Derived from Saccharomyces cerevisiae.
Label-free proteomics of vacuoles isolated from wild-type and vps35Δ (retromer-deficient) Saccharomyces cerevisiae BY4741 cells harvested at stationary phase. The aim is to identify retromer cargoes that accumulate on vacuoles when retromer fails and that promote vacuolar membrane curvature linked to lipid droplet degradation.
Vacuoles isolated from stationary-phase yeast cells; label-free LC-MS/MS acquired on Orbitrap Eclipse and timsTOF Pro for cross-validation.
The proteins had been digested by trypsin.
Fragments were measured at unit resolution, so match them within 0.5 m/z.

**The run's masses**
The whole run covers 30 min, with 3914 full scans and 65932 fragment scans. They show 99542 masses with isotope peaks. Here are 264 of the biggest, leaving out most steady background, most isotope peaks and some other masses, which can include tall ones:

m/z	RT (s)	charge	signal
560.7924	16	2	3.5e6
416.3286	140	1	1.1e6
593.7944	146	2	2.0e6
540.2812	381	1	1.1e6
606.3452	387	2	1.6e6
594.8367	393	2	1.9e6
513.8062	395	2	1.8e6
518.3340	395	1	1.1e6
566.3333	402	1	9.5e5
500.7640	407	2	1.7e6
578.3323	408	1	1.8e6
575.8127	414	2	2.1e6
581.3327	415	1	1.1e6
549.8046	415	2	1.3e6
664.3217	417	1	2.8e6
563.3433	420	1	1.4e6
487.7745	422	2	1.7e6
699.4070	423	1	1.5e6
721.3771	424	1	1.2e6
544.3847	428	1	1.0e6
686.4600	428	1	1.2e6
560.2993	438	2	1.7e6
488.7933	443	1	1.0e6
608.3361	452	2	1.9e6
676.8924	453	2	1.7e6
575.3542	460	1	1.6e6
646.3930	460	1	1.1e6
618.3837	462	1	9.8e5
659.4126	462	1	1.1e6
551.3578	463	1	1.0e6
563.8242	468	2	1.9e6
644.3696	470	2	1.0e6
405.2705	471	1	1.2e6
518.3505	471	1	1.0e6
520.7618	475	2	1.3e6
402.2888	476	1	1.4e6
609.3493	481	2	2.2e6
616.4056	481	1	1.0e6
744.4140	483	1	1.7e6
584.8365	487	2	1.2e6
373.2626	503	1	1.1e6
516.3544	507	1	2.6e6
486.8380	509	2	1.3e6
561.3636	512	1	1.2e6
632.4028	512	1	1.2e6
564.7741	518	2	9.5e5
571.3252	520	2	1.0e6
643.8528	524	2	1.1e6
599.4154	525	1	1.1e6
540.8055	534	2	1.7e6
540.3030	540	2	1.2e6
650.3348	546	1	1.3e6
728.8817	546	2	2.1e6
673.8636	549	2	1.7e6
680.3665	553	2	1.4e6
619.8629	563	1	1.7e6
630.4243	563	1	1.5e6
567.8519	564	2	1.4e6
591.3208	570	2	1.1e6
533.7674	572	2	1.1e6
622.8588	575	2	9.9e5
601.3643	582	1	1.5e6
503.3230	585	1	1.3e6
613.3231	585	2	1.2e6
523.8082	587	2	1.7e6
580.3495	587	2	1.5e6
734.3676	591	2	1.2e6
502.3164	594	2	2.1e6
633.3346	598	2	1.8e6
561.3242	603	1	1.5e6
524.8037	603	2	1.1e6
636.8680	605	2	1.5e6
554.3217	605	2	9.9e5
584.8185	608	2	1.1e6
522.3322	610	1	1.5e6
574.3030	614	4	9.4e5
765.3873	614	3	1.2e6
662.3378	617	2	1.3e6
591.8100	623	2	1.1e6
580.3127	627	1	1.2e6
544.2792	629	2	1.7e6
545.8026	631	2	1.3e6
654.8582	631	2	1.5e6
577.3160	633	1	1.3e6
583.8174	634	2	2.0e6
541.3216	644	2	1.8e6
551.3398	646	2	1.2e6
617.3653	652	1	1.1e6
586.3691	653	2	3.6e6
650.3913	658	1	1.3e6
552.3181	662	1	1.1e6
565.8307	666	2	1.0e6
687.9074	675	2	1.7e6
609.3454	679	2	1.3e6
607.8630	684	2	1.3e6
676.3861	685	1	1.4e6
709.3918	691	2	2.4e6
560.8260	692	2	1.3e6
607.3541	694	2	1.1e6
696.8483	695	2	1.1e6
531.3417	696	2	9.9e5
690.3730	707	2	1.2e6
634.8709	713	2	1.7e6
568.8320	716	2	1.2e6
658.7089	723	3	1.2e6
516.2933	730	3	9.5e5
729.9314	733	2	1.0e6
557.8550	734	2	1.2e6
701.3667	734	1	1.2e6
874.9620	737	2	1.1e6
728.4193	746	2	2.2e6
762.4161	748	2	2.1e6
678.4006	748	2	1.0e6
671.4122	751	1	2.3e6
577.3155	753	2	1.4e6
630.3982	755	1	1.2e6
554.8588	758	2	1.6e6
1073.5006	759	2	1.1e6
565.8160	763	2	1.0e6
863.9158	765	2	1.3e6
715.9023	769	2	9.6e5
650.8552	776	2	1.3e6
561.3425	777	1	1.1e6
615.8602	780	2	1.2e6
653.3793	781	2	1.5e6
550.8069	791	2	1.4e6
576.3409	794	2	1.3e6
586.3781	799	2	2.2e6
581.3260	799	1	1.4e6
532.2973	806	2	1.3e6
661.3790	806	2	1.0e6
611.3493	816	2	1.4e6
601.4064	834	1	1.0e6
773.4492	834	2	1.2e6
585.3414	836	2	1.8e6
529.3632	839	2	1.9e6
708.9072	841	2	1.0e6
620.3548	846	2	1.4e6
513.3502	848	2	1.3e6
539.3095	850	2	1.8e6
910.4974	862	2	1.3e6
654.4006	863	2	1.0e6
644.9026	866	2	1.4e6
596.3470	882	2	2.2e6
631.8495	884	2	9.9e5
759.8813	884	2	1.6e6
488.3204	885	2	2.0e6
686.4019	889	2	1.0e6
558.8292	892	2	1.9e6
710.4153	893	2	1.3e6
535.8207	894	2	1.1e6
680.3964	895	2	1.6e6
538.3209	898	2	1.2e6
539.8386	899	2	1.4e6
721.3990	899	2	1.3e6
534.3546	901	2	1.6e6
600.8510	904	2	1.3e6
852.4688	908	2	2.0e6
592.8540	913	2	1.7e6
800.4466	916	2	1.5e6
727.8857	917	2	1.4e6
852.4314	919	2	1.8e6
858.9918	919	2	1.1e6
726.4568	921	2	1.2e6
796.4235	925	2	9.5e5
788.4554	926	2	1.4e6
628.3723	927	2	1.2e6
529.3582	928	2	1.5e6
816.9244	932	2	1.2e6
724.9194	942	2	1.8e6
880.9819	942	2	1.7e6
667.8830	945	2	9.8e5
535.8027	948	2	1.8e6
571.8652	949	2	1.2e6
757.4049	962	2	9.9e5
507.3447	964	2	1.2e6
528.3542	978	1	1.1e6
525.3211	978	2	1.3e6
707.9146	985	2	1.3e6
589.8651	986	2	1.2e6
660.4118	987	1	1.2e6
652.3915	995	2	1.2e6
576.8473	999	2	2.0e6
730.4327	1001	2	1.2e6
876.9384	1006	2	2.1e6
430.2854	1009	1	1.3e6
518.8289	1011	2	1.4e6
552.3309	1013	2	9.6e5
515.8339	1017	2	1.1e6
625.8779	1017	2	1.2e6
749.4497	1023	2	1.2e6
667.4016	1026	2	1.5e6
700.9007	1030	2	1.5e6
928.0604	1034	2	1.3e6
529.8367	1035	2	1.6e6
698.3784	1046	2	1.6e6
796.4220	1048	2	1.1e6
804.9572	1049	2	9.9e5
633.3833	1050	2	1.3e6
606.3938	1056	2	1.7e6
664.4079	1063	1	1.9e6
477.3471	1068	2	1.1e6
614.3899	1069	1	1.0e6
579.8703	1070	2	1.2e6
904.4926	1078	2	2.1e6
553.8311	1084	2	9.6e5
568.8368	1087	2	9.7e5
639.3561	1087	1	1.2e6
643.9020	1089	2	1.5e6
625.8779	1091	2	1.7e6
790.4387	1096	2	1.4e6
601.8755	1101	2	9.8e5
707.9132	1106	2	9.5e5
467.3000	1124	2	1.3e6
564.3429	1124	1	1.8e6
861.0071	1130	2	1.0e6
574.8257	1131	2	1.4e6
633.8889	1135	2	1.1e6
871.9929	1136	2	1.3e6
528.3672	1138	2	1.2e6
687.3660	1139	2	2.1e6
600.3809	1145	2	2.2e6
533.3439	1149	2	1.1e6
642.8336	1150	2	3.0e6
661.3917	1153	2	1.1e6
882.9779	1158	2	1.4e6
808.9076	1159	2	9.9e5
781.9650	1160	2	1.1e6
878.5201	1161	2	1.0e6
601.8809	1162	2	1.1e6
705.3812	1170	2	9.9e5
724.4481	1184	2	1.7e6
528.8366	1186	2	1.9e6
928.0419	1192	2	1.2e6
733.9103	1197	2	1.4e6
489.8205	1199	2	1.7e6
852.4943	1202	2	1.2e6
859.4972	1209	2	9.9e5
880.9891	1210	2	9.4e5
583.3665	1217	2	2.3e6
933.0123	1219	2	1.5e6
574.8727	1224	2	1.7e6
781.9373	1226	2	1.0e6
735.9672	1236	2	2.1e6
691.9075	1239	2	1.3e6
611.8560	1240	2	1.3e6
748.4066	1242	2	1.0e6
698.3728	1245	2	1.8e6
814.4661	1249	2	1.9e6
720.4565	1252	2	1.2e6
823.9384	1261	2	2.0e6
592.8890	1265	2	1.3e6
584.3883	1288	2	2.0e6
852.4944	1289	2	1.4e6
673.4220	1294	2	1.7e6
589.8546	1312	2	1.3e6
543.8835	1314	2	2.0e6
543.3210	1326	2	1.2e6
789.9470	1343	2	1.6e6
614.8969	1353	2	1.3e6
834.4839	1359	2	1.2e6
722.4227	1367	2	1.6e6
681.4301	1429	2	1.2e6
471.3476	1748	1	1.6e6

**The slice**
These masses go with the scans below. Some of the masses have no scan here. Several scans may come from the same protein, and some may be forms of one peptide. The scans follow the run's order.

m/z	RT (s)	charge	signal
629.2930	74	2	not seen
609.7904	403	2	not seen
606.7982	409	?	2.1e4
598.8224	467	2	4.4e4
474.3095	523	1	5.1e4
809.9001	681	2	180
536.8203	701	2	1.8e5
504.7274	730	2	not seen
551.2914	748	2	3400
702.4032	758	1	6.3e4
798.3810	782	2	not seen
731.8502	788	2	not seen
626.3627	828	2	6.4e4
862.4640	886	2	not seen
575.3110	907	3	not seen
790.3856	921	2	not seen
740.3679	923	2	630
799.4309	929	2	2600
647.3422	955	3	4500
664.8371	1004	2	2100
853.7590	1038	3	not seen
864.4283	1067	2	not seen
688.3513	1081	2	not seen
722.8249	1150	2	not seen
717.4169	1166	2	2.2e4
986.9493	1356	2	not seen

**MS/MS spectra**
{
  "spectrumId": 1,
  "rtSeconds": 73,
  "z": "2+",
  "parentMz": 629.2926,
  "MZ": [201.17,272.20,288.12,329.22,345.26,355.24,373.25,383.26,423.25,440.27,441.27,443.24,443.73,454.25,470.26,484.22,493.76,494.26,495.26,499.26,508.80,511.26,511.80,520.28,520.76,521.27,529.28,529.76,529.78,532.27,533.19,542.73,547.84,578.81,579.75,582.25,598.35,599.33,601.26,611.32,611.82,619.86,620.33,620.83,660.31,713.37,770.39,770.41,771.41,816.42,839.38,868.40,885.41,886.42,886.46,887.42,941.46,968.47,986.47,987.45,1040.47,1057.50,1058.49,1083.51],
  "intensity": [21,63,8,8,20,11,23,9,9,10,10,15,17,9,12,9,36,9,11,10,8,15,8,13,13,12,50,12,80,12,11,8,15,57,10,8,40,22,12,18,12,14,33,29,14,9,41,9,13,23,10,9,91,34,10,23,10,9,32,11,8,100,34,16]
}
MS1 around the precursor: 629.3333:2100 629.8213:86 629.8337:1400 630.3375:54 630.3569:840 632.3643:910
Explained peaks: 383.26 -> y3 | 440.27 -> y4 | 598.35 -> y6 | 770.39 -> y8 | 885.41 -> y9 | 443.24 -> y9^2 | 986.47 -> y10 | 493.76 -> y10^2 | 1057.50 -> y11 | 529.28 -> y11^2 | 578.81 -> y12^2 | 201.17 -> b2 | 272.20 -> b3 | 373.25 -> b4 | 660.31 -> b7 | 1083.51 -> b12 | 423.25 -> y4-17 | 868.40 -> y9-17 | 968.47 -> y10-18 | 1040.47 -> y11-17 | 355.24 -> b4-18 | 470.26 -> b5-18 | 345.26 -> a4 | 713.37 -> y7 or b8-18 | 620.33 -> precursor-18^2 | 886.42 -> y9 13C | 987.45 -> y10 13C | 1058.49 -> y11 13C
Shortlist:
1. TVATN(deam)GDASGAHR (98%)
From: Guanine nucleotide exchange factor SRM1 (SRM1, P21827)

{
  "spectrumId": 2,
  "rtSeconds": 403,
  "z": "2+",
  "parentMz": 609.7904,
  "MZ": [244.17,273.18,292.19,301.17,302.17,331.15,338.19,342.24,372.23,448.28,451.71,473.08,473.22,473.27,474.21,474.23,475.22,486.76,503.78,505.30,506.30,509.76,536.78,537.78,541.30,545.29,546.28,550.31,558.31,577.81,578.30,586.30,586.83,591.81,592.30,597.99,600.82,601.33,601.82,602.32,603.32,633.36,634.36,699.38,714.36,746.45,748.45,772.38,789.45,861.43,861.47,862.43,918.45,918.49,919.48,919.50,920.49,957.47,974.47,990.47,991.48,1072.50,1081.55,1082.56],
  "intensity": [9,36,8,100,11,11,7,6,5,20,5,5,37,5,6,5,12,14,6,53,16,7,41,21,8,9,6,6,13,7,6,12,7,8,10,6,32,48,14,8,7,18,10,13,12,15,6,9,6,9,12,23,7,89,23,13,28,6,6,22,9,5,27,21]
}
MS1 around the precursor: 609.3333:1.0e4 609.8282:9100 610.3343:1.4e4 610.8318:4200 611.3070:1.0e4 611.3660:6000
Explained peaks: 448.28 -> y3 | 505.30 -> y4 | 633.36 -> y5 | 746.45 -> y6 | 861.47 -> y7 | 918.49 -> y8 | 1081.55 -> y9 | 541.30 -> y9^2 | 301.17 -> b2 | 473.22 -> b4 | 586.30 -> b5 | 714.36 -> b6 | 957.47 -> b8 | 1072.50 -> b9 | 536.78 -> b9^2 | 244.17 -> y2-18 | 273.18 -> a2 | 558.31 -> a5 | 600.82 -> precursor-18^2 | 506.30 -> y4 13C | 634.36 -> y5 13C | 919.48 -> y8 13C | 1082.56 -> y9 13C
Shortlist:
1. HYGDLQGK(cm)DK (75%)
From: Phosphoglycerate mutase 1 (GPM1, P00950), if the peptide is right

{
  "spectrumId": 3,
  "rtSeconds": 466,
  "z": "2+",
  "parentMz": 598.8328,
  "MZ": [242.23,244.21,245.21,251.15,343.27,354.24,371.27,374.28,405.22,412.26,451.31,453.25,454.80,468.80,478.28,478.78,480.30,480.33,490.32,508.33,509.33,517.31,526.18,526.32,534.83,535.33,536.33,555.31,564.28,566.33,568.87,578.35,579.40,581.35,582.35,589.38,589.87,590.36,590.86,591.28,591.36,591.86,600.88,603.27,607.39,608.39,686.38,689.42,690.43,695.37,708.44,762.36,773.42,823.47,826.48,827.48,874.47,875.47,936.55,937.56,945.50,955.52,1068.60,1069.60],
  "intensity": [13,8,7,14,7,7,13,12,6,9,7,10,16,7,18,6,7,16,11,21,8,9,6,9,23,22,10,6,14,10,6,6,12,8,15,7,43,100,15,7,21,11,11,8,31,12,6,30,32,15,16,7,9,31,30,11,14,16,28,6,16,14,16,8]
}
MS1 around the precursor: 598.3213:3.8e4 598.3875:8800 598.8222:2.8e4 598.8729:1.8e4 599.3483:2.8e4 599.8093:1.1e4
Explained peaks: 374.28 -> y3 | 590.36 -> y5 | 689.42 -> y6 | 826.48 -> y7 | 955.52 -> y8 | 478.28 -> y8^2 | 1068.60 -> y9 | 534.83 -> y9^2 | 242.23 -> b2 | 371.27 -> b3 | 508.33 -> b4 | 607.39 -> b5 | 708.44 -> b6 | 823.47 -> b7 | 412.26 -> b7^2 | 936.55 -> b8 | 468.80 -> b8^2 | 244.21 -> y2-17 | 354.24 -> b3-17 | 490.32 -> b4-18 | 589.38 -> b5-18 | 690.43 -> b6-18 | 343.27 -> a3 | 480.33 -> a4 | 579.40 -> a5 | 589.87 -> precursor-18^2 | 509.33 -> b4 13C | 608.39 -> b5 13C | 827.48 -> y7 13C | 1069.60 -> y9 13C
Shortlist:
1. KIEHVTDLNK (99%)
From: Zinc-dependent endopolyphosphatase (PPN2, P40152)

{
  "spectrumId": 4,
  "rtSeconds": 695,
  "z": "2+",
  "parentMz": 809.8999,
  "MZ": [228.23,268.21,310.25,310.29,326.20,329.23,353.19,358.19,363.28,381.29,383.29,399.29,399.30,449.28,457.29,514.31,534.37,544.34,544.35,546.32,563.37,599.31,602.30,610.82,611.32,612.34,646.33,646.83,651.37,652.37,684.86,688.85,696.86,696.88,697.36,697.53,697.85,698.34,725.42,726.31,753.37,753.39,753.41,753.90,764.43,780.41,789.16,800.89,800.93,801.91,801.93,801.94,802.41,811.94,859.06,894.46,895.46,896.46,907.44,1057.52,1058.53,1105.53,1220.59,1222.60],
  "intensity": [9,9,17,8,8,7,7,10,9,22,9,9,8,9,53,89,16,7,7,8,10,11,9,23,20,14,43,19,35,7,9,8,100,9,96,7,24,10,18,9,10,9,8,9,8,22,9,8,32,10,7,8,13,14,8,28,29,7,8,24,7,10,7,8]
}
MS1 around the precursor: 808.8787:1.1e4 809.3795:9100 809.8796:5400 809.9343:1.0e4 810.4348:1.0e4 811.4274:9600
Explained peaks: 457.29 -> y4 | 514.31 -> y5 | 651.37 -> y6 | 780.41 -> y7 | 894.46 -> y8 | 1057.52 -> y9 | 1220.59 -> y10 | 610.82 -> y10^2 | 646.33 -> y11^2 | 696.86 -> y12^2 | 753.37 -> y13^2 | 399.29 -> b4 | 725.42 -> b6 | 1105.53 -> b9 | 310.25 -> b3-18 | 381.29 -> b4-18 | 544.34 -> b5-18 | 534.37 -> a5 | 800.93 -> precursor-18^2 | 652.37 -> y6 13C | 726.31 -> b6 13C | 1058.53 -> y9 13C
Shortlist:
1. LITAYYNEHGPGQR (99%)
From: Protein EAR1 (EAR1, Q03212)

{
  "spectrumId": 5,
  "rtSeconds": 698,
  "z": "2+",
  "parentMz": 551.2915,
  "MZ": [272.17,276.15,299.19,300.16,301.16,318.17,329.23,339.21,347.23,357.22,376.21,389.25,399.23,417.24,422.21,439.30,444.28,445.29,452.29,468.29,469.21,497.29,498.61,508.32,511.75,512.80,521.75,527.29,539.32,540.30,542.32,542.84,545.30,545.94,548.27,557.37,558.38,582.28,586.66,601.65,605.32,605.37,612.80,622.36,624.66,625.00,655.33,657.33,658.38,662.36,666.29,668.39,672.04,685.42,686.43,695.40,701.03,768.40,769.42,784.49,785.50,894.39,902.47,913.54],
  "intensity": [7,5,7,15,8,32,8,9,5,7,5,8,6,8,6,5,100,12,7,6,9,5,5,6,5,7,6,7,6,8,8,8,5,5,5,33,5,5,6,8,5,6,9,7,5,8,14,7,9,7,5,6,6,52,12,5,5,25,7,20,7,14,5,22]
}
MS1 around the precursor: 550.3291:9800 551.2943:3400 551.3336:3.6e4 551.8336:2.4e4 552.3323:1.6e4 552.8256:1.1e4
Explained peaks: 347.23 -> y3 | 444.28 -> y4 | 557.37 -> y5 | 685.42 -> y6 | 784.49 -> y7 | 913.54 -> y8 | 318.17 -> b3 | 417.24 -> b4 | 545.30 -> b5 | 658.38 -> b6 | 329.23 -> y3-18 | 539.32 -> y5-18 | 540.30 -> y5-17 | 668.39 -> y6-17 | 300.16 -> b3-18 | 399.23 -> b4-18 | 527.29 -> b5-18 | 389.25 -> a4 | 445.29 -> y4 13C | 558.38 -> y5 13C | 686.43 -> y6 13C | 785.50 -> y7 13C
Shortlist:
1. STEVQIPEAK (99%)
From: Ribonucleoside-diphosphate reductase small chain 1 (RNR2, P09938)

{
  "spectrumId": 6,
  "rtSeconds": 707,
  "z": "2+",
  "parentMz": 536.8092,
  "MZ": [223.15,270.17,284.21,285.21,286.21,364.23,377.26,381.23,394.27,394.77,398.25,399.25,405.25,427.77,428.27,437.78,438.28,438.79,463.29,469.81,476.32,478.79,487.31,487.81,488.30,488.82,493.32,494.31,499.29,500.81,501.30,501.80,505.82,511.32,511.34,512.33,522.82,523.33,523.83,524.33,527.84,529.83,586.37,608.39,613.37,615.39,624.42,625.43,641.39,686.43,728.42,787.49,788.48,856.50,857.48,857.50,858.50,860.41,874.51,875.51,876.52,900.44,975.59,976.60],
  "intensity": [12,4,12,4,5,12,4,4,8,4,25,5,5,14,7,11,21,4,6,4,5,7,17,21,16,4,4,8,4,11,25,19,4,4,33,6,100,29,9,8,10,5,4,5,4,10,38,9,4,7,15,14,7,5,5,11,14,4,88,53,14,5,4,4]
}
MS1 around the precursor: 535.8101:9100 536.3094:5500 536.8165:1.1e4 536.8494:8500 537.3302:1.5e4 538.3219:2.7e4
Explained peaks: 284.21 -> y2 | 398.25 -> y3 | 511.34 -> y4 | 624.42 -> y5 | 787.49 -> y6 | 394.27 -> y6^2 | 874.51 -> y7 | 437.78 -> y7^2 | 487.31 -> y8^2 | 286.21 -> b3 | 381.23 -> y3-17 | 493.32 -> y4-18 | 494.31 -> y4-17 | 856.50 -> y7-18 | 857.50 -> y7-17 | 527.84 -> precursor-18^2 | 399.25 -> y3 13C | 512.33 -> y4 13C | 625.43 -> y5 13C | 788.48 -> y6 13C | 875.51 -> y7 13C
Shortlist:
1. VVSYILNHK (99%)
From: Zinc-dependent endopolyphosphatase (PPN2, P40152)

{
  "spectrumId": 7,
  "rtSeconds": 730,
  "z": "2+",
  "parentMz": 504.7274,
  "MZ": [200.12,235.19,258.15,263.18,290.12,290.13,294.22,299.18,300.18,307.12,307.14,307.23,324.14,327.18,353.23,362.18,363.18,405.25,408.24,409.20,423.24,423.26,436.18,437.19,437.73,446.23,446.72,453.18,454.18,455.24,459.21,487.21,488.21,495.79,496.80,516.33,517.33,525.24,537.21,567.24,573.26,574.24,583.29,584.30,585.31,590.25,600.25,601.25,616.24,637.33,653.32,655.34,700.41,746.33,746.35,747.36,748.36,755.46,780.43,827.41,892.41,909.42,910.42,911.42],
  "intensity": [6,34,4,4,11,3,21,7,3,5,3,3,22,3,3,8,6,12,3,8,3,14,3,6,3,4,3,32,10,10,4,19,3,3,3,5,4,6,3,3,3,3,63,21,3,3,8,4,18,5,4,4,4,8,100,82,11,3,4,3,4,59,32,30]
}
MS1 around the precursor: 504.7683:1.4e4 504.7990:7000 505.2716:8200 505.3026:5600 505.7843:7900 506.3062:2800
Explained peaks: 294.22 -> y2 | 423.26 -> y3 | 583.29 -> y4 | 746.35 -> y5 | 909.42 -> y6 | 263.18 -> b2 | 405.25 -> y3-18 | 892.41 -> y6-17 | 408.24 -> b3-18 | 235.19 -> a2 | 584.30 -> y4 13C | 910.42 -> y6 13C
Shortlist:
1. VYYC(cam)EFK (95%)
From: Protein EAR1 (EAR1, Q03212)

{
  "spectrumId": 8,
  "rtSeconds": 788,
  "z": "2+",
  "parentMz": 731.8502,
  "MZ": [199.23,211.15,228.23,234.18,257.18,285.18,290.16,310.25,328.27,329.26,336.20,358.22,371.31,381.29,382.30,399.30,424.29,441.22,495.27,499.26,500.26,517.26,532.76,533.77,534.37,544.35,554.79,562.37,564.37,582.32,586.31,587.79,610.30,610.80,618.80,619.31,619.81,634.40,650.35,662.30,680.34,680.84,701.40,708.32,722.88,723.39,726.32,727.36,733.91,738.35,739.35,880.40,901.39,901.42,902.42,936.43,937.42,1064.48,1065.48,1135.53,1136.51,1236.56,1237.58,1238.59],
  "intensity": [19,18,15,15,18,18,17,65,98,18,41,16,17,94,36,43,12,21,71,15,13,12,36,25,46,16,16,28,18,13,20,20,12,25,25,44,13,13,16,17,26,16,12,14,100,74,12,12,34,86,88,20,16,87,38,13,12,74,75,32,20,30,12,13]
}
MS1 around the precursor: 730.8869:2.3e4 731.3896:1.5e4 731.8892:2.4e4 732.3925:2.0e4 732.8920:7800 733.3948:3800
Compared with scan 4, this peptide measures about 156.10 Da lighter. The peaks in common include that scan's b4. Moved by the same mass: scan 4's y5 to 358.22 (y4 here), y6 to 495.27 (y5 here), y8 to 738.35 (y7 here), y9 to 901.42 (y8 here), y10 to 1064.48 (y9 here).
Explained peaks: 358.22 -> y4 | 495.27 -> y5 | 738.35 -> y7 | 901.42 -> y8 | 1064.48 -> y9 | 532.76 -> y9^2 | 1135.53 -> y10 | 1236.56 -> y11 | 618.80 -> y11^2 | 328.27 -> b3 | 399.30 -> b4 | 562.37 -> b5 | 310.25 -> b3-18 | 381.29 -> b4-18 | 544.35 -> b5-18 | 199.23 -> a2 | 371.31 -> a4 | 534.37 -> a5 | 722.88 -> precursor-18^2 | 902.42 -> y8 13C | 1136.51 -> y10 13C | 1237.58 -> y11 13C
Shortlist:
1. LITAYYNEHGPGQ (99%)
From: Protein EAR1 (EAR1, Q03212)

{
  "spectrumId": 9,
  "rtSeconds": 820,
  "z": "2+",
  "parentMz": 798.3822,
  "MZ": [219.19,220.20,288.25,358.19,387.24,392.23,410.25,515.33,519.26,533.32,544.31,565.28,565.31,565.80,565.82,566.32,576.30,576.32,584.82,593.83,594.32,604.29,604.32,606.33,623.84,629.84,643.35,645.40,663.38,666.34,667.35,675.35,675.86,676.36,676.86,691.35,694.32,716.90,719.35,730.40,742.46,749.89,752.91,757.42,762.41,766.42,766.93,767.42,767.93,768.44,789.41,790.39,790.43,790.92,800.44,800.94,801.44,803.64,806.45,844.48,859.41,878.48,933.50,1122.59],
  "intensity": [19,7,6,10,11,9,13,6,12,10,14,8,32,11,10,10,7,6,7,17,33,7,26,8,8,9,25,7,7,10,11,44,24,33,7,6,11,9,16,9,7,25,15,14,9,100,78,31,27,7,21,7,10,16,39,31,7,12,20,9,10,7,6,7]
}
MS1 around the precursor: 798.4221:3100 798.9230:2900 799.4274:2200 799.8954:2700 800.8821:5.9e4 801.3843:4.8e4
Explained peaks: 288.25 -> y2 | 515.33 -> y4 | 806.45 -> y7 | 565.31 -> y10^2 | 593.83 -> y11^2 | 675.35 -> y12^2 | 410.25 -> b3 | 604.32 -> b5 | 790.39 -> b7 | 584.82 -> y11-18^2 | 392.23 -> b3-18 | 859.41 -> b8-18 | 219.19 -> a2 | 576.30 -> a5 | 691.35 -> a6 | 762.41 -> a7 | 719.35 -> b6 or y6
Shortlist:
1. VFYGHDASM(ox)GLNLR (99%)
From: Zinc-dependent endopolyphosphatase (PPN2, P40152)

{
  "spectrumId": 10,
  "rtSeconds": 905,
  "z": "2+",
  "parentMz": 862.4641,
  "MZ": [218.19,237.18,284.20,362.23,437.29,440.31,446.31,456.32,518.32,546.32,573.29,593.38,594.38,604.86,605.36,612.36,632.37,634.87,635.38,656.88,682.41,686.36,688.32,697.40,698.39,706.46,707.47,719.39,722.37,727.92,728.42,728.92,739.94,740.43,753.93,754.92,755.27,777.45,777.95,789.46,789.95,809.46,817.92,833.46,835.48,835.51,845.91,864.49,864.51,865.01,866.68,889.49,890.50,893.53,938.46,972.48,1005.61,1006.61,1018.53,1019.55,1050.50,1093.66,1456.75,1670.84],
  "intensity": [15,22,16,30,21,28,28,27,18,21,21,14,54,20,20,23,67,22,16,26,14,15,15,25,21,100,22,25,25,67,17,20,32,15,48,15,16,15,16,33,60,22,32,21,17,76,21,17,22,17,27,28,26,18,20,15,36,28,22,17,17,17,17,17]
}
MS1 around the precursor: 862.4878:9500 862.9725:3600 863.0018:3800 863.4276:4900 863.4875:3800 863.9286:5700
Explained peaks: 218.19 -> y2 | 446.31 -> y4 | 632.37 -> y6 | 719.39 -> y7 | 889.49 -> y9 | 1018.53 -> y10 | 634.87 -> y12^2 | 727.92 -> y13^2 | 777.45 -> y14^2 | 456.32 -> b4 | 593.38 -> b5 | 706.46 -> b6 | 835.51 -> b7 | 1005.61 -> b9 | 697.40 -> b13^2 | 753.93 -> b14^2 | 789.46 -> b15^2 | 864.51 -> a8 | 707.47 -> b6 13C | 1006.61 -> b9 13C | 1019.55 -> y10 13C
Shortlist:
1. GLVK(cm)HLEGISDADIAK (75%)
From: Phosphoglycerate mutase 1 (GPM1, P00950), if the peptide is right

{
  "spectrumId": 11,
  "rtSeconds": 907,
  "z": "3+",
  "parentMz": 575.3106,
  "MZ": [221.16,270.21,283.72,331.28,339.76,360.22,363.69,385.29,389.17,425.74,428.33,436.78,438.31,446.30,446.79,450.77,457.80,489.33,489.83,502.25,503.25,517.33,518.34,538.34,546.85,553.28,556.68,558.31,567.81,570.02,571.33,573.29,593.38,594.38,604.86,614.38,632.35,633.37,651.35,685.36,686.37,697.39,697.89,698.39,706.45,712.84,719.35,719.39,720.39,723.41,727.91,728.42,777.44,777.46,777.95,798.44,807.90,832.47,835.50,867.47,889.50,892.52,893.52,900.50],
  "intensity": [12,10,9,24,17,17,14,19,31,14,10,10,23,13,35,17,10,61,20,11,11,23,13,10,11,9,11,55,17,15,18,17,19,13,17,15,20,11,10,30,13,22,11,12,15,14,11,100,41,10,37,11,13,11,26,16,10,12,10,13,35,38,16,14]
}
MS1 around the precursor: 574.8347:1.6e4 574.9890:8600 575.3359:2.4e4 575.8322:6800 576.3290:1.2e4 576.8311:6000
Explained peaks: 331.28 -> y3 | 446.30 -> y4 | 517.33 -> y5 | 632.35 -> y6 | 719.39 -> y7 | 832.47 -> y8 | 889.50 -> y9 | 727.91 -> y13^2 | 777.44 -> y14^2 | 270.21 -> b3 | 593.38 -> b5 | 706.45 -> b6 | 835.50 -> b7 | 892.52 -> b8 | 446.79 -> b8^2 | 546.85 -> b10^2 | 697.39 -> b13^2 | 614.38 -> y6-18 | 428.33 -> y4-18 or a4 | 633.37 -> y6 13C | 720.39 -> y7 13C | 893.52 -> b8 13C
Shortlist:
1. GLVK(cm)HLEGISDADIAK (70%)
From: Phosphoglycerate mutase 1 (GPM1, P00950), if the peptide is right

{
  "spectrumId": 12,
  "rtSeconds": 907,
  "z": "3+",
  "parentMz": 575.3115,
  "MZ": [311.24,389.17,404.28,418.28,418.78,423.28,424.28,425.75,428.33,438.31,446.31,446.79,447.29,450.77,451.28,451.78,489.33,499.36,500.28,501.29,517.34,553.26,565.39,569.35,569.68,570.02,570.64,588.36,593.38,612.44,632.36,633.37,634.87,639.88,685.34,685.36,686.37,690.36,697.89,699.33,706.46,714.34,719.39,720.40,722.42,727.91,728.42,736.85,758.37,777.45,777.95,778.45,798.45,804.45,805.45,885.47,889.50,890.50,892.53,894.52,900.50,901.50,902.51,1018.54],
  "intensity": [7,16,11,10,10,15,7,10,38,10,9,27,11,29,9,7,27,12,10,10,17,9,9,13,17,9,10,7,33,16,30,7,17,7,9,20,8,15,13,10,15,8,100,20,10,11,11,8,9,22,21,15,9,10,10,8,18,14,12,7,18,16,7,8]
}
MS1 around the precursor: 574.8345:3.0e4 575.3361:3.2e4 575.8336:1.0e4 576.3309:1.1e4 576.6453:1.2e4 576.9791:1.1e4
Explained peaks: 446.31 -> y4 | 517.34 -> y5 | 632.36 -> y6 | 719.39 -> y7 | 889.50 -> y9 | 1018.54 -> y10 | 634.87 -> y12^2 | 727.91 -> y13^2 | 777.45 -> y14^2 | 593.38 -> b5 | 706.46 -> b6 | 892.53 -> b8 | 446.79 -> b8^2 | 639.88 -> b12^2 | 499.36 -> y5-18 | 565.39 -> a5 | 428.33 -> y4-18 or a4 | 569.68 -> precursor-18^3 | 633.37 -> y6 13C | 720.40 -> y7 13C
Shortlist:
1. GLVK(cm)HLEGISDADIAK (75%)
From: Phosphoglycerate mutase 1 (GPM1, P00950), if the peptide is right

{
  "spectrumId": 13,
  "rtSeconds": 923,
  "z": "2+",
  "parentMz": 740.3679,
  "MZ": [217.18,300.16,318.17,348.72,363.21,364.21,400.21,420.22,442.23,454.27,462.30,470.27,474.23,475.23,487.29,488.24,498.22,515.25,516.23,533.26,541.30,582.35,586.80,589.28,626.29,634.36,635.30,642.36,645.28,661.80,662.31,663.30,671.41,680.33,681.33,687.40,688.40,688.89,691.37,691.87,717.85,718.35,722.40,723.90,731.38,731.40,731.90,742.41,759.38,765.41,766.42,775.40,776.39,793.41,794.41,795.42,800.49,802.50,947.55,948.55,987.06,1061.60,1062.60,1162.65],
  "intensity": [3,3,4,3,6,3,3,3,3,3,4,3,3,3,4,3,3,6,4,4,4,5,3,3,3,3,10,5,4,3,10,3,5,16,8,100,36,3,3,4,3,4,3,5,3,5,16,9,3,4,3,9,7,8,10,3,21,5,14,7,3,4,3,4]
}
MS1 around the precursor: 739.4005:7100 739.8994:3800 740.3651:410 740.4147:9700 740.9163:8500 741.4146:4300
Explained peaks: 462.30 -> y4 | 687.40 -> y6 | 800.49 -> y7 | 947.55 -> y8 | 1061.60 -> y9 | 1162.65 -> y10 | 318.17 -> b3 | 533.26 -> b5 | 680.33 -> b6 | 793.41 -> b7 | 217.18 -> y2-17 | 300.16 -> b3-18 | 515.25 -> b5-18 | 662.31 -> b6-18 | 775.40 -> b7-18 | 765.41 -> a7 | 731.40 -> precursor-18^2 | 681.33 -> b6 13C | 688.40 -> y6 13C | 948.55 -> y8 13C | 1062.60 -> y9 13C
Shortlist:
1. STETNFIPQDISK (99%)
From: Zinc-dependent endopolyphosphatase (PPN2, P40152)

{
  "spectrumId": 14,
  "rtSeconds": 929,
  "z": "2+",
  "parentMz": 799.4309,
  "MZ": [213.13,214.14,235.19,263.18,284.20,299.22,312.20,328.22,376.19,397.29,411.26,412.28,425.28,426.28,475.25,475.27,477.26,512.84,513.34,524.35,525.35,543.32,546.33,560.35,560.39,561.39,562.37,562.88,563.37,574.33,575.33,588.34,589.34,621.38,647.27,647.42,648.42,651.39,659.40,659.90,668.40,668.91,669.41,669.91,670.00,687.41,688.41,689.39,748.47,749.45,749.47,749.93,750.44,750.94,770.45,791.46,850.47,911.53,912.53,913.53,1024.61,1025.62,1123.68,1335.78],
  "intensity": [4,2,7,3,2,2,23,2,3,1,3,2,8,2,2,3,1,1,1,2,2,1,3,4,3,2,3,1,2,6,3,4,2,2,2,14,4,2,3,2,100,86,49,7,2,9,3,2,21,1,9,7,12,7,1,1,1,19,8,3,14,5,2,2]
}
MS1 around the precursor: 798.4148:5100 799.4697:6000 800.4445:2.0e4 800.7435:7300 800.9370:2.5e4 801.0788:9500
Explained peaks: 560.35 -> y4 | 647.42 -> y5 | 748.47 -> y6 | 911.53 -> y7 | 1024.61 -> y8 | 1123.68 -> y9 | 562.37 -> y9^2 | 668.40 -> y11^2 | 749.93 -> y12^2 | 263.18 -> b2 | 475.27 -> b4 | 574.33 -> b5 | 687.41 -> b6 | 850.47 -> b7 | 235.19 -> a2 | 546.33 -> a5 | 575.33 -> b5 13C | 648.42 -> y5 13C | 688.41 -> b6 13C | 749.45 -> y6 13C | 912.53 -> y7 13C | 1025.62 -> y8 13C
Shortlist:
1. VYPDVLYTSK(cam)LSR (70%)
From: Phosphoglycerate mutase 1 (GPM1, P00950), if the peptide is right

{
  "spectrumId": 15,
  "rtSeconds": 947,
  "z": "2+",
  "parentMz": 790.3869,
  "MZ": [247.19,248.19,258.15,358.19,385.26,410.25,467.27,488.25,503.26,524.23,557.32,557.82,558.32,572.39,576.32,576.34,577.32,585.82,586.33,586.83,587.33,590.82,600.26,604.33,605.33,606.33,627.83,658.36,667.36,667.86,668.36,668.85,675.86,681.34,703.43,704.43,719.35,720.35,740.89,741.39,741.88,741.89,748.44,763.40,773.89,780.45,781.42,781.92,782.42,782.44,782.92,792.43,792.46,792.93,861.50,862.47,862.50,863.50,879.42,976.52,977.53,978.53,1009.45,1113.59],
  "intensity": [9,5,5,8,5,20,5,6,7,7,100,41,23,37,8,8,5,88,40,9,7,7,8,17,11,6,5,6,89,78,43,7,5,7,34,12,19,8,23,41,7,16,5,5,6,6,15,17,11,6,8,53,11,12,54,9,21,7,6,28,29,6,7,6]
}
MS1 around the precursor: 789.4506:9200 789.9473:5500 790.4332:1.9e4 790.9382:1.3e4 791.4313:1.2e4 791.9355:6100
Relative to scan 9, this peptide measures about 15.99 Da lighter. Recurring here: that scan's b3 and b5. Moved by the same mass, divided by the ion's charge: that scan's y10^2 to 557.32, y11^2 to 585.82, y12^2 to 667.36.
Explained peaks: 572.39 -> y5 | 703.43 -> y6 | 861.50 -> y8 | 976.52 -> y9 | 1113.59 -> y10 | 557.32 -> y10^2 | 585.82 -> y11^2 | 667.36 -> y12^2 | 740.89 -> y13^2 | 247.19 -> b2 | 410.25 -> b3 | 467.27 -> b4 | 604.33 -> b5 | 719.35 -> b6 | 385.26 -> y3-17 | 576.34 -> a5 | 781.42 -> precursor-18^2 | 704.43 -> y6 13C | 720.35 -> b6 13C | 862.47 -> y8 13C
Shortlist:
1. VFYGHDASMGLNLR (99%)
From: Zinc-dependent endopolyphosphatase (PPN2, P40152)

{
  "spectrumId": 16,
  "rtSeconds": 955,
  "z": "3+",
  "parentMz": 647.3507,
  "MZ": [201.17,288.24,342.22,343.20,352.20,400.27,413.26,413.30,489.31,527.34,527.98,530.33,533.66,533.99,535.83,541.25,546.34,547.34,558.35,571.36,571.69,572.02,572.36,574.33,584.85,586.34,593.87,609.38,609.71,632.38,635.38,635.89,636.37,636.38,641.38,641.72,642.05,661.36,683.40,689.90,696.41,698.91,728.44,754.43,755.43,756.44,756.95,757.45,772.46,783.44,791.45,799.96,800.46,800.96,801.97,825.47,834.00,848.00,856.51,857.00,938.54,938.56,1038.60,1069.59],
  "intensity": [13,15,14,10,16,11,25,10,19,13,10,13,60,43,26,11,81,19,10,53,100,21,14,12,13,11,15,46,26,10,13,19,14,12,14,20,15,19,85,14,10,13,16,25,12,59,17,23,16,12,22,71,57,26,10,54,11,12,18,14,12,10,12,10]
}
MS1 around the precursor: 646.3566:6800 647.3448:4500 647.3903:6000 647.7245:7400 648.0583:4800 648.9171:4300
Explained peaks: 288.24 -> y2 | 489.31 -> y4 | 546.34 -> y5 | 683.40 -> y6 | 754.43 -> y7 | 825.47 -> y8 | 413.26 -> y8^2 | 938.54 -> y9 | 1069.59 -> y10 | 635.38 -> y12^2 | 756.44 -> y14^2 | 799.96 -> y15^2 | 533.66 -> y15^3 | 856.51 -> y16^2 | 571.69 -> y16^3 | 609.38 -> y17^3 | 342.22 -> b3 | 772.46 -> b7 | 558.35 -> b10^2 | 593.87 -> b11^2 | 783.44 -> b15^2 | 201.17 -> a2 | 584.85 -> y11^2 or b11-18^2 | 641.72 -> precursor-18^3 | 547.34 -> y5 13C
Shortlist:
1. DLLSGK(cam)TVMIAAHGNSLR (70%)
From: Phosphoglycerate mutase 1 (GPM1, P00950), if the peptide is right

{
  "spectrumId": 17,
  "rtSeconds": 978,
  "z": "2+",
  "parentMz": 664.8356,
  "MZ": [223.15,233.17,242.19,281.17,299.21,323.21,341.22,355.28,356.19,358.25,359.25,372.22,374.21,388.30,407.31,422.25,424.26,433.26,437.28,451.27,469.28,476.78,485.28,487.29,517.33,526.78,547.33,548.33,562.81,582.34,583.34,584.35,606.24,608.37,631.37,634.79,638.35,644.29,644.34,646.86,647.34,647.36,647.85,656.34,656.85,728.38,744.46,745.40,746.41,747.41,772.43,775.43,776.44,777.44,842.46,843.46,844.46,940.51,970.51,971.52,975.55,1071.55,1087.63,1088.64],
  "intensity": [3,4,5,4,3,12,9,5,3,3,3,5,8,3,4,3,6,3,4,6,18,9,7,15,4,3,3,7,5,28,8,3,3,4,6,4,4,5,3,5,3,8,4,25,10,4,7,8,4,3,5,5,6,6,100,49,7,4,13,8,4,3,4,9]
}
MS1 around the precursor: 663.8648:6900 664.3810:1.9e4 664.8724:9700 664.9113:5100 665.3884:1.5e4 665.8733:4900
Explained peaks: 485.28 -> y3 | 582.34 -> y4 | 745.40 -> y5 | 842.46 -> y6 | 970.51 -> y7 | 1071.55 -> y8 | 359.25 -> b4 | 487.29 -> b5 | 584.35 -> b6 | 747.41 -> b7 | 844.46 -> b8 | 728.38 -> y5-17 | 341.22 -> b4-18 | 469.28 -> b5-18 | 583.34 -> y4 13C | 746.41 -> y5 13C | 843.46 -> y6 13C | 971.52 -> y7 13C
Shortlist:
1. GLSTQPYPYFR (99%)
From: Protein EAR1 (EAR1, Q03212)

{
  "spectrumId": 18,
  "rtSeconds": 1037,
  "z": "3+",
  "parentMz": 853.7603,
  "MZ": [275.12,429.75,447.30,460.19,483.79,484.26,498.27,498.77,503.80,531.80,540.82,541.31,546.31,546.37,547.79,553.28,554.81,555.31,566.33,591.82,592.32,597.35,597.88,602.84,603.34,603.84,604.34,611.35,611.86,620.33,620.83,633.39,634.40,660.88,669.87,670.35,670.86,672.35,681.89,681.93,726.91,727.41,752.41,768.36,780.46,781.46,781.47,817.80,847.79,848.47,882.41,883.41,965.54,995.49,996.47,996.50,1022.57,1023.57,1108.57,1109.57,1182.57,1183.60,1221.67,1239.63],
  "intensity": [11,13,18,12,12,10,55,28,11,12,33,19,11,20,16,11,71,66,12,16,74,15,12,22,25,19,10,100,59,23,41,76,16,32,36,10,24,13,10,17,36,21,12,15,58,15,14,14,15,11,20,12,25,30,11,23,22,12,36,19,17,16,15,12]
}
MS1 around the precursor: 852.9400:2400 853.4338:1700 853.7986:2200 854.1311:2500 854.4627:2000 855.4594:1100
Explained peaks: 447.30 -> y5 | 546.37 -> y6 | 633.39 -> y7 | 780.46 -> y8 | 965.54 -> y10 | 1022.57 -> y11 | 1182.57 -> y12 | 591.82 -> y12^2 | 1239.63 -> y13 | 620.33 -> y13^2 | 669.87 -> y14^2 | 768.36 -> b7 | 882.41 -> b8 | 995.49 -> b9 | 1108.57 -> b10 | 554.81 -> b10^2 | 1221.67 -> b11 | 611.35 -> b11^2 | 660.88 -> b12^2 | 603.34 -> a6 | 498.27 -> b9^2 or b5-18 | 847.79 -> precursor-18^3 | 634.40 -> y7 13C | 781.46 -> y8 13C | 883.41 -> b8 13C | 996.47 -> b9 13C | 1023.57 -> y11 13C | 1109.57 -> b10 13C | 1183.60 -> y12 13C
Shortlist:
1. NTATQDHNIILVGC(cam)GGQFSVSGGVK (99%)
From: Guanine nucleotide exchange factor SRM1 (SRM1, P21827)

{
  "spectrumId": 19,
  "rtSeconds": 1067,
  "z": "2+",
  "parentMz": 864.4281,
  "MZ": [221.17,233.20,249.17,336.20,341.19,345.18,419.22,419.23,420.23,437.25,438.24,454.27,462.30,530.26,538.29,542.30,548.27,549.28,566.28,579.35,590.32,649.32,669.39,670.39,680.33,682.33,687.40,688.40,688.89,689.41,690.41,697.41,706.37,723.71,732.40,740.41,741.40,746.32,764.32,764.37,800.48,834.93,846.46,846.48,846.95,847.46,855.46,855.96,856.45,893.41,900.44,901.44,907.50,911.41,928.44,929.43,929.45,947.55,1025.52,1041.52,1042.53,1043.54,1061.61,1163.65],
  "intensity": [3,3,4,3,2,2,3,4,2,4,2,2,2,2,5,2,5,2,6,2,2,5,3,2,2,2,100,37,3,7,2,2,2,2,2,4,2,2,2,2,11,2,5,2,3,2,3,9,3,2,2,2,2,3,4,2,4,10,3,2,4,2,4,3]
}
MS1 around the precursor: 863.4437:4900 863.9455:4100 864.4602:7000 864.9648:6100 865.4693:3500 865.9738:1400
Compared with scan 13, this peptide measures about 248.12 Da heavier. Recurring here: scan 13's y4, y6, y7, y8 and y9. Moved by the same mass: scan 13's b3 to 566.28 (b5 here), b6 to 928.44 (b8 here), b7 to 1041.52 (b9 here).
Explained peaks: 462.30 -> y4 | 590.32 -> y5 | 687.40 -> y6 | 800.48 -> y7 | 947.55 -> y8 | 1061.61 -> y9 | 740.41 -> y13^2 | 249.17 -> b2 | 336.20 -> b3 | 437.25 -> b4 | 566.28 -> b5 | 928.44 -> b8 | 1041.52 -> b9 | 669.39 -> y6-18 | 419.23 -> b4-18 | 548.27 -> b5-18 | 649.32 -> b6-18 | 911.41 -> b8-17 | 221.17 -> a2 | 538.29 -> a5 | 900.44 -> a8 | 855.46 -> precursor-18^2 | 549.28 -> b5-18 13C | 688.40 -> y6 13C | 929.43 -> b8 13C
Shortlist:
1. TFSTETNFIPQDISK (99%)
From: Zinc-dependent endopolyphosphatase (PPN2, P40152)

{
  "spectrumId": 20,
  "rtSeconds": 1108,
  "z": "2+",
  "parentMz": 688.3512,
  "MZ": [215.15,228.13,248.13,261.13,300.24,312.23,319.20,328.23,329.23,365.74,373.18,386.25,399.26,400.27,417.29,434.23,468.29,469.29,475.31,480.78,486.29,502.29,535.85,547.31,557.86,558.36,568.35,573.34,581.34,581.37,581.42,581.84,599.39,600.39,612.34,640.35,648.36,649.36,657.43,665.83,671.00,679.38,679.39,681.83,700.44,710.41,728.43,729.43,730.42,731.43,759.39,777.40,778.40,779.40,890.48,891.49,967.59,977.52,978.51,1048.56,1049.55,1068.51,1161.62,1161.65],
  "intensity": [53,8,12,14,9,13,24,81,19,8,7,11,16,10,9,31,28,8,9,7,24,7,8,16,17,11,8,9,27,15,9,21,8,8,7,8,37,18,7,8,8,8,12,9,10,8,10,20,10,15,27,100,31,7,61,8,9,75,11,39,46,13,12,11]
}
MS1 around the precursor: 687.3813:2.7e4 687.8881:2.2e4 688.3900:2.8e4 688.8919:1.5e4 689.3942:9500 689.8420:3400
Explained peaks: 319.20 -> y3 | 434.23 -> y4 | 547.31 -> y5 | 648.36 -> y6 | 777.40 -> y7 | 890.48 -> y8 | 977.52 -> y9 | 1048.56 -> y10 | 1161.62 -> y11 | 215.15 -> b2 | 328.23 -> b3 | 399.26 -> b4 | 486.29 -> b5 | 599.39 -> b6 | 728.43 -> b7 | 417.29 -> y4-17 | 759.39 -> y7-18 | 468.29 -> b5-18 | 710.41 -> b7-18 | 300.24 -> a3 | 700.44 -> a7 | 581.34 -> b6-18 or y11^2 | 679.39 -> precursor-18^2 | 469.29 -> b5-18 13C | 649.36 -> y6 13C | 778.40 -> y7 13C | 891.49 -> y8 13C | 978.51 -> y9 13C
Shortlist:
1. DVIASIETLDN(deam)GK (95%)
From: Potassium-activated aldehyde dehydrogenase, mitochondrial (ALD4, P46367)

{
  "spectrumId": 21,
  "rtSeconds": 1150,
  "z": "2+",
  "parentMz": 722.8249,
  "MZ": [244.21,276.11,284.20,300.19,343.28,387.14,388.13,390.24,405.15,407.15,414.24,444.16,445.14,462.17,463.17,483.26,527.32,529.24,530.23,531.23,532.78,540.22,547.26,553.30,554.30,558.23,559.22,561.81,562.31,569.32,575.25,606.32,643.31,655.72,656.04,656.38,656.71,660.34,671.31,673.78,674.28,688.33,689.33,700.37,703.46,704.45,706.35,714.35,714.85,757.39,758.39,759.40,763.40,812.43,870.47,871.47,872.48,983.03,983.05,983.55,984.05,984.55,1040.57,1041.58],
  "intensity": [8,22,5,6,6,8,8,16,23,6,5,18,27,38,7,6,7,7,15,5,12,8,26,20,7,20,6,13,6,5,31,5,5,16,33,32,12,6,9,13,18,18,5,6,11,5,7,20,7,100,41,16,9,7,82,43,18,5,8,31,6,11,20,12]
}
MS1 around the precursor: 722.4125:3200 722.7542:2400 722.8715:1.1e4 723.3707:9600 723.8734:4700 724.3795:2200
Explained peaks: 390.24 -> y3 | 553.30 -> y4 | 700.37 -> y5 | 757.39 -> y6 | 870.47 -> y7 | 983.55 -> y8 | 1040.57 -> y9 | 276.11 -> b2 | 405.15 -> b3 | 462.17 -> b4 | 575.25 -> b5 | 688.33 -> b6 | 244.21 -> y2-18 | 387.14 -> b3-18 | 388.13 -> b3-17 | 444.16 -> b4-18 | 445.14 -> b4-17 | 558.23 -> b5-17 | 671.31 -> b6-17 | 547.26 -> a5 | 660.34 -> a6 | 463.17 -> b4 13C | 554.30 -> y4 13C | 559.22 -> b5-17 13C | 689.33 -> b6 13C | 758.39 -> y6 13C | 871.47 -> y7 13C | 1041.58 -> y9 13C
Shortlist:
1. C(cam)N(deam)EGILGFYQDK (98%)
From: Guanine nucleotide exchange factor SRM1 (SRM1, P21827)

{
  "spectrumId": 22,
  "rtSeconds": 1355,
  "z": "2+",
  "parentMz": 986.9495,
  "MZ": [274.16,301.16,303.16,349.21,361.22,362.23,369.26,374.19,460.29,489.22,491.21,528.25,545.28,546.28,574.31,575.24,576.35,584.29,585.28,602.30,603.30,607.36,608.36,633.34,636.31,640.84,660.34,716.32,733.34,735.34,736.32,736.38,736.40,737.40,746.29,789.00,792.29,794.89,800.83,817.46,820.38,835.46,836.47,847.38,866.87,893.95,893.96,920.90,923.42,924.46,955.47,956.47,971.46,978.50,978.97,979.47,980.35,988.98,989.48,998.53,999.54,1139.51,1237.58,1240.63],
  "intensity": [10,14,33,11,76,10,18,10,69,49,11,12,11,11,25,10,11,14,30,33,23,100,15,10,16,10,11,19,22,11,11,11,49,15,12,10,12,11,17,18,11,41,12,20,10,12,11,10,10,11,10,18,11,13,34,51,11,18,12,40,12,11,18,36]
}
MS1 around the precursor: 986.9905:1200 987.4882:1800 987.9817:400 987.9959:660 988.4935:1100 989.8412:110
Explained peaks: 361.22 -> y3 | 460.29 -> y4 | 607.36 -> y5 | 736.40 -> y6 | 835.46 -> y7 | 998.53 -> y8 | 1240.63 -> y10 | 303.16 -> b3 | 374.19 -> b4 | 489.22 -> b5 | 602.30 -> b6 | 733.34 -> b7 | 847.38 -> b8 | 1237.58 -> b11 | 817.46 -> y7-18 | 584.29 -> b6-18 | 585.28 -> b6-17 | 716.32 -> b7-17 | 574.31 -> a6 | 362.23 -> y3 13C | 608.36 -> y5 13C | 737.40 -> y6 13C | 836.47 -> y7 13C | 999.54 -> y8 13C
Shortlist:
1. GMNADLMNQYVEFVADR (99%)
From: Ribonucleoside-diphosphate reductase small chain 1 (RNR2, P09938)

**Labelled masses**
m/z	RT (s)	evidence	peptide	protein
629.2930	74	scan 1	TVATN(deam)GDASGAHR	SRM1
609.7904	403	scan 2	HYGDLQGK(cm)DK (uncertain)	GPM1, if the peptide is right
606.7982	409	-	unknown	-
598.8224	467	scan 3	KIEHVTDLNK	PPN2
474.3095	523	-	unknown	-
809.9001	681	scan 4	LITAYYNEHGPGQR	EAR1
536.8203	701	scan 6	VVSYILNHK	PPN2
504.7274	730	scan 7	VYYC(cam)EFK	EAR1
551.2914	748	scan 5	STEVQIPEAK	RNR2
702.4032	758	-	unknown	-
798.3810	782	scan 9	VFYGHDASM(ox)GLNLR	PPN2
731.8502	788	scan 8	LITAYYNEHGPGQ	EAR1
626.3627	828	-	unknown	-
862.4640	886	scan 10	GLVK(cm)HLEGISDADIAK (uncertain)	GPM1, if the peptide is right
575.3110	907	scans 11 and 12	GLVK(cm)HLEGISDADIAK (uncertain)	GPM1, if the peptide is right
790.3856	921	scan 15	VFYGHDASMGLNLR	PPN2
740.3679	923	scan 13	STETNFIPQDISK	PPN2
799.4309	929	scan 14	VYPDVLYTSK(cam)LSR (uncertain)	GPM1, if the peptide is right
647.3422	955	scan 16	DLLSGK(cam)TVMIAAHGNSLR (uncertain)	GPM1, if the peptide is right
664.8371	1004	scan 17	GLSTQPYPYFR	EAR1
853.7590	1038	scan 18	NTATQDHNIILVGC(cam)GGQFSVSGGVK	SRM1
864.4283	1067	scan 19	TFSTETNFIPQDISK	PPN2
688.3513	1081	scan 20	DVIASIETLDN(deam)GK	ALD4
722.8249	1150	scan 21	C(cam)N(deam)EGILGFYQDK	SRM1
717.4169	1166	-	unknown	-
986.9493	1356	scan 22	GMNADLMNQYVEFVADR	RNR2

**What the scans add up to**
- Scans 1, 18 and 21: 3 peptides of Guanine nucleotide exchange factor SRM1 (SRM1, P21827). These scans cover residues 5-17, 194-205 and 443-467 of its 482 residues.
- Scans 3, 6, 9, 13, 15 and 19: 5 peptides of Zinc-dependent endopolyphosphatase (PPN2, P40152). These scans cover residues 52-61, 109-117, 154-168 and 273-286 of its 326 residues.
- Scans 4, 7, 8 and 17: 4 peptides of Protein EAR1 (EAR1, Q03212). These scans cover residues 75-88, 237-243 and 265-275 of its 550 residues.
- Scans 5 and 22: 2 peptides of Ribonucleoside-diphosphate reductase small chain 1 (RNR2, P09938). These scans cover residues 157-166 and 321-337 of its 399 residues.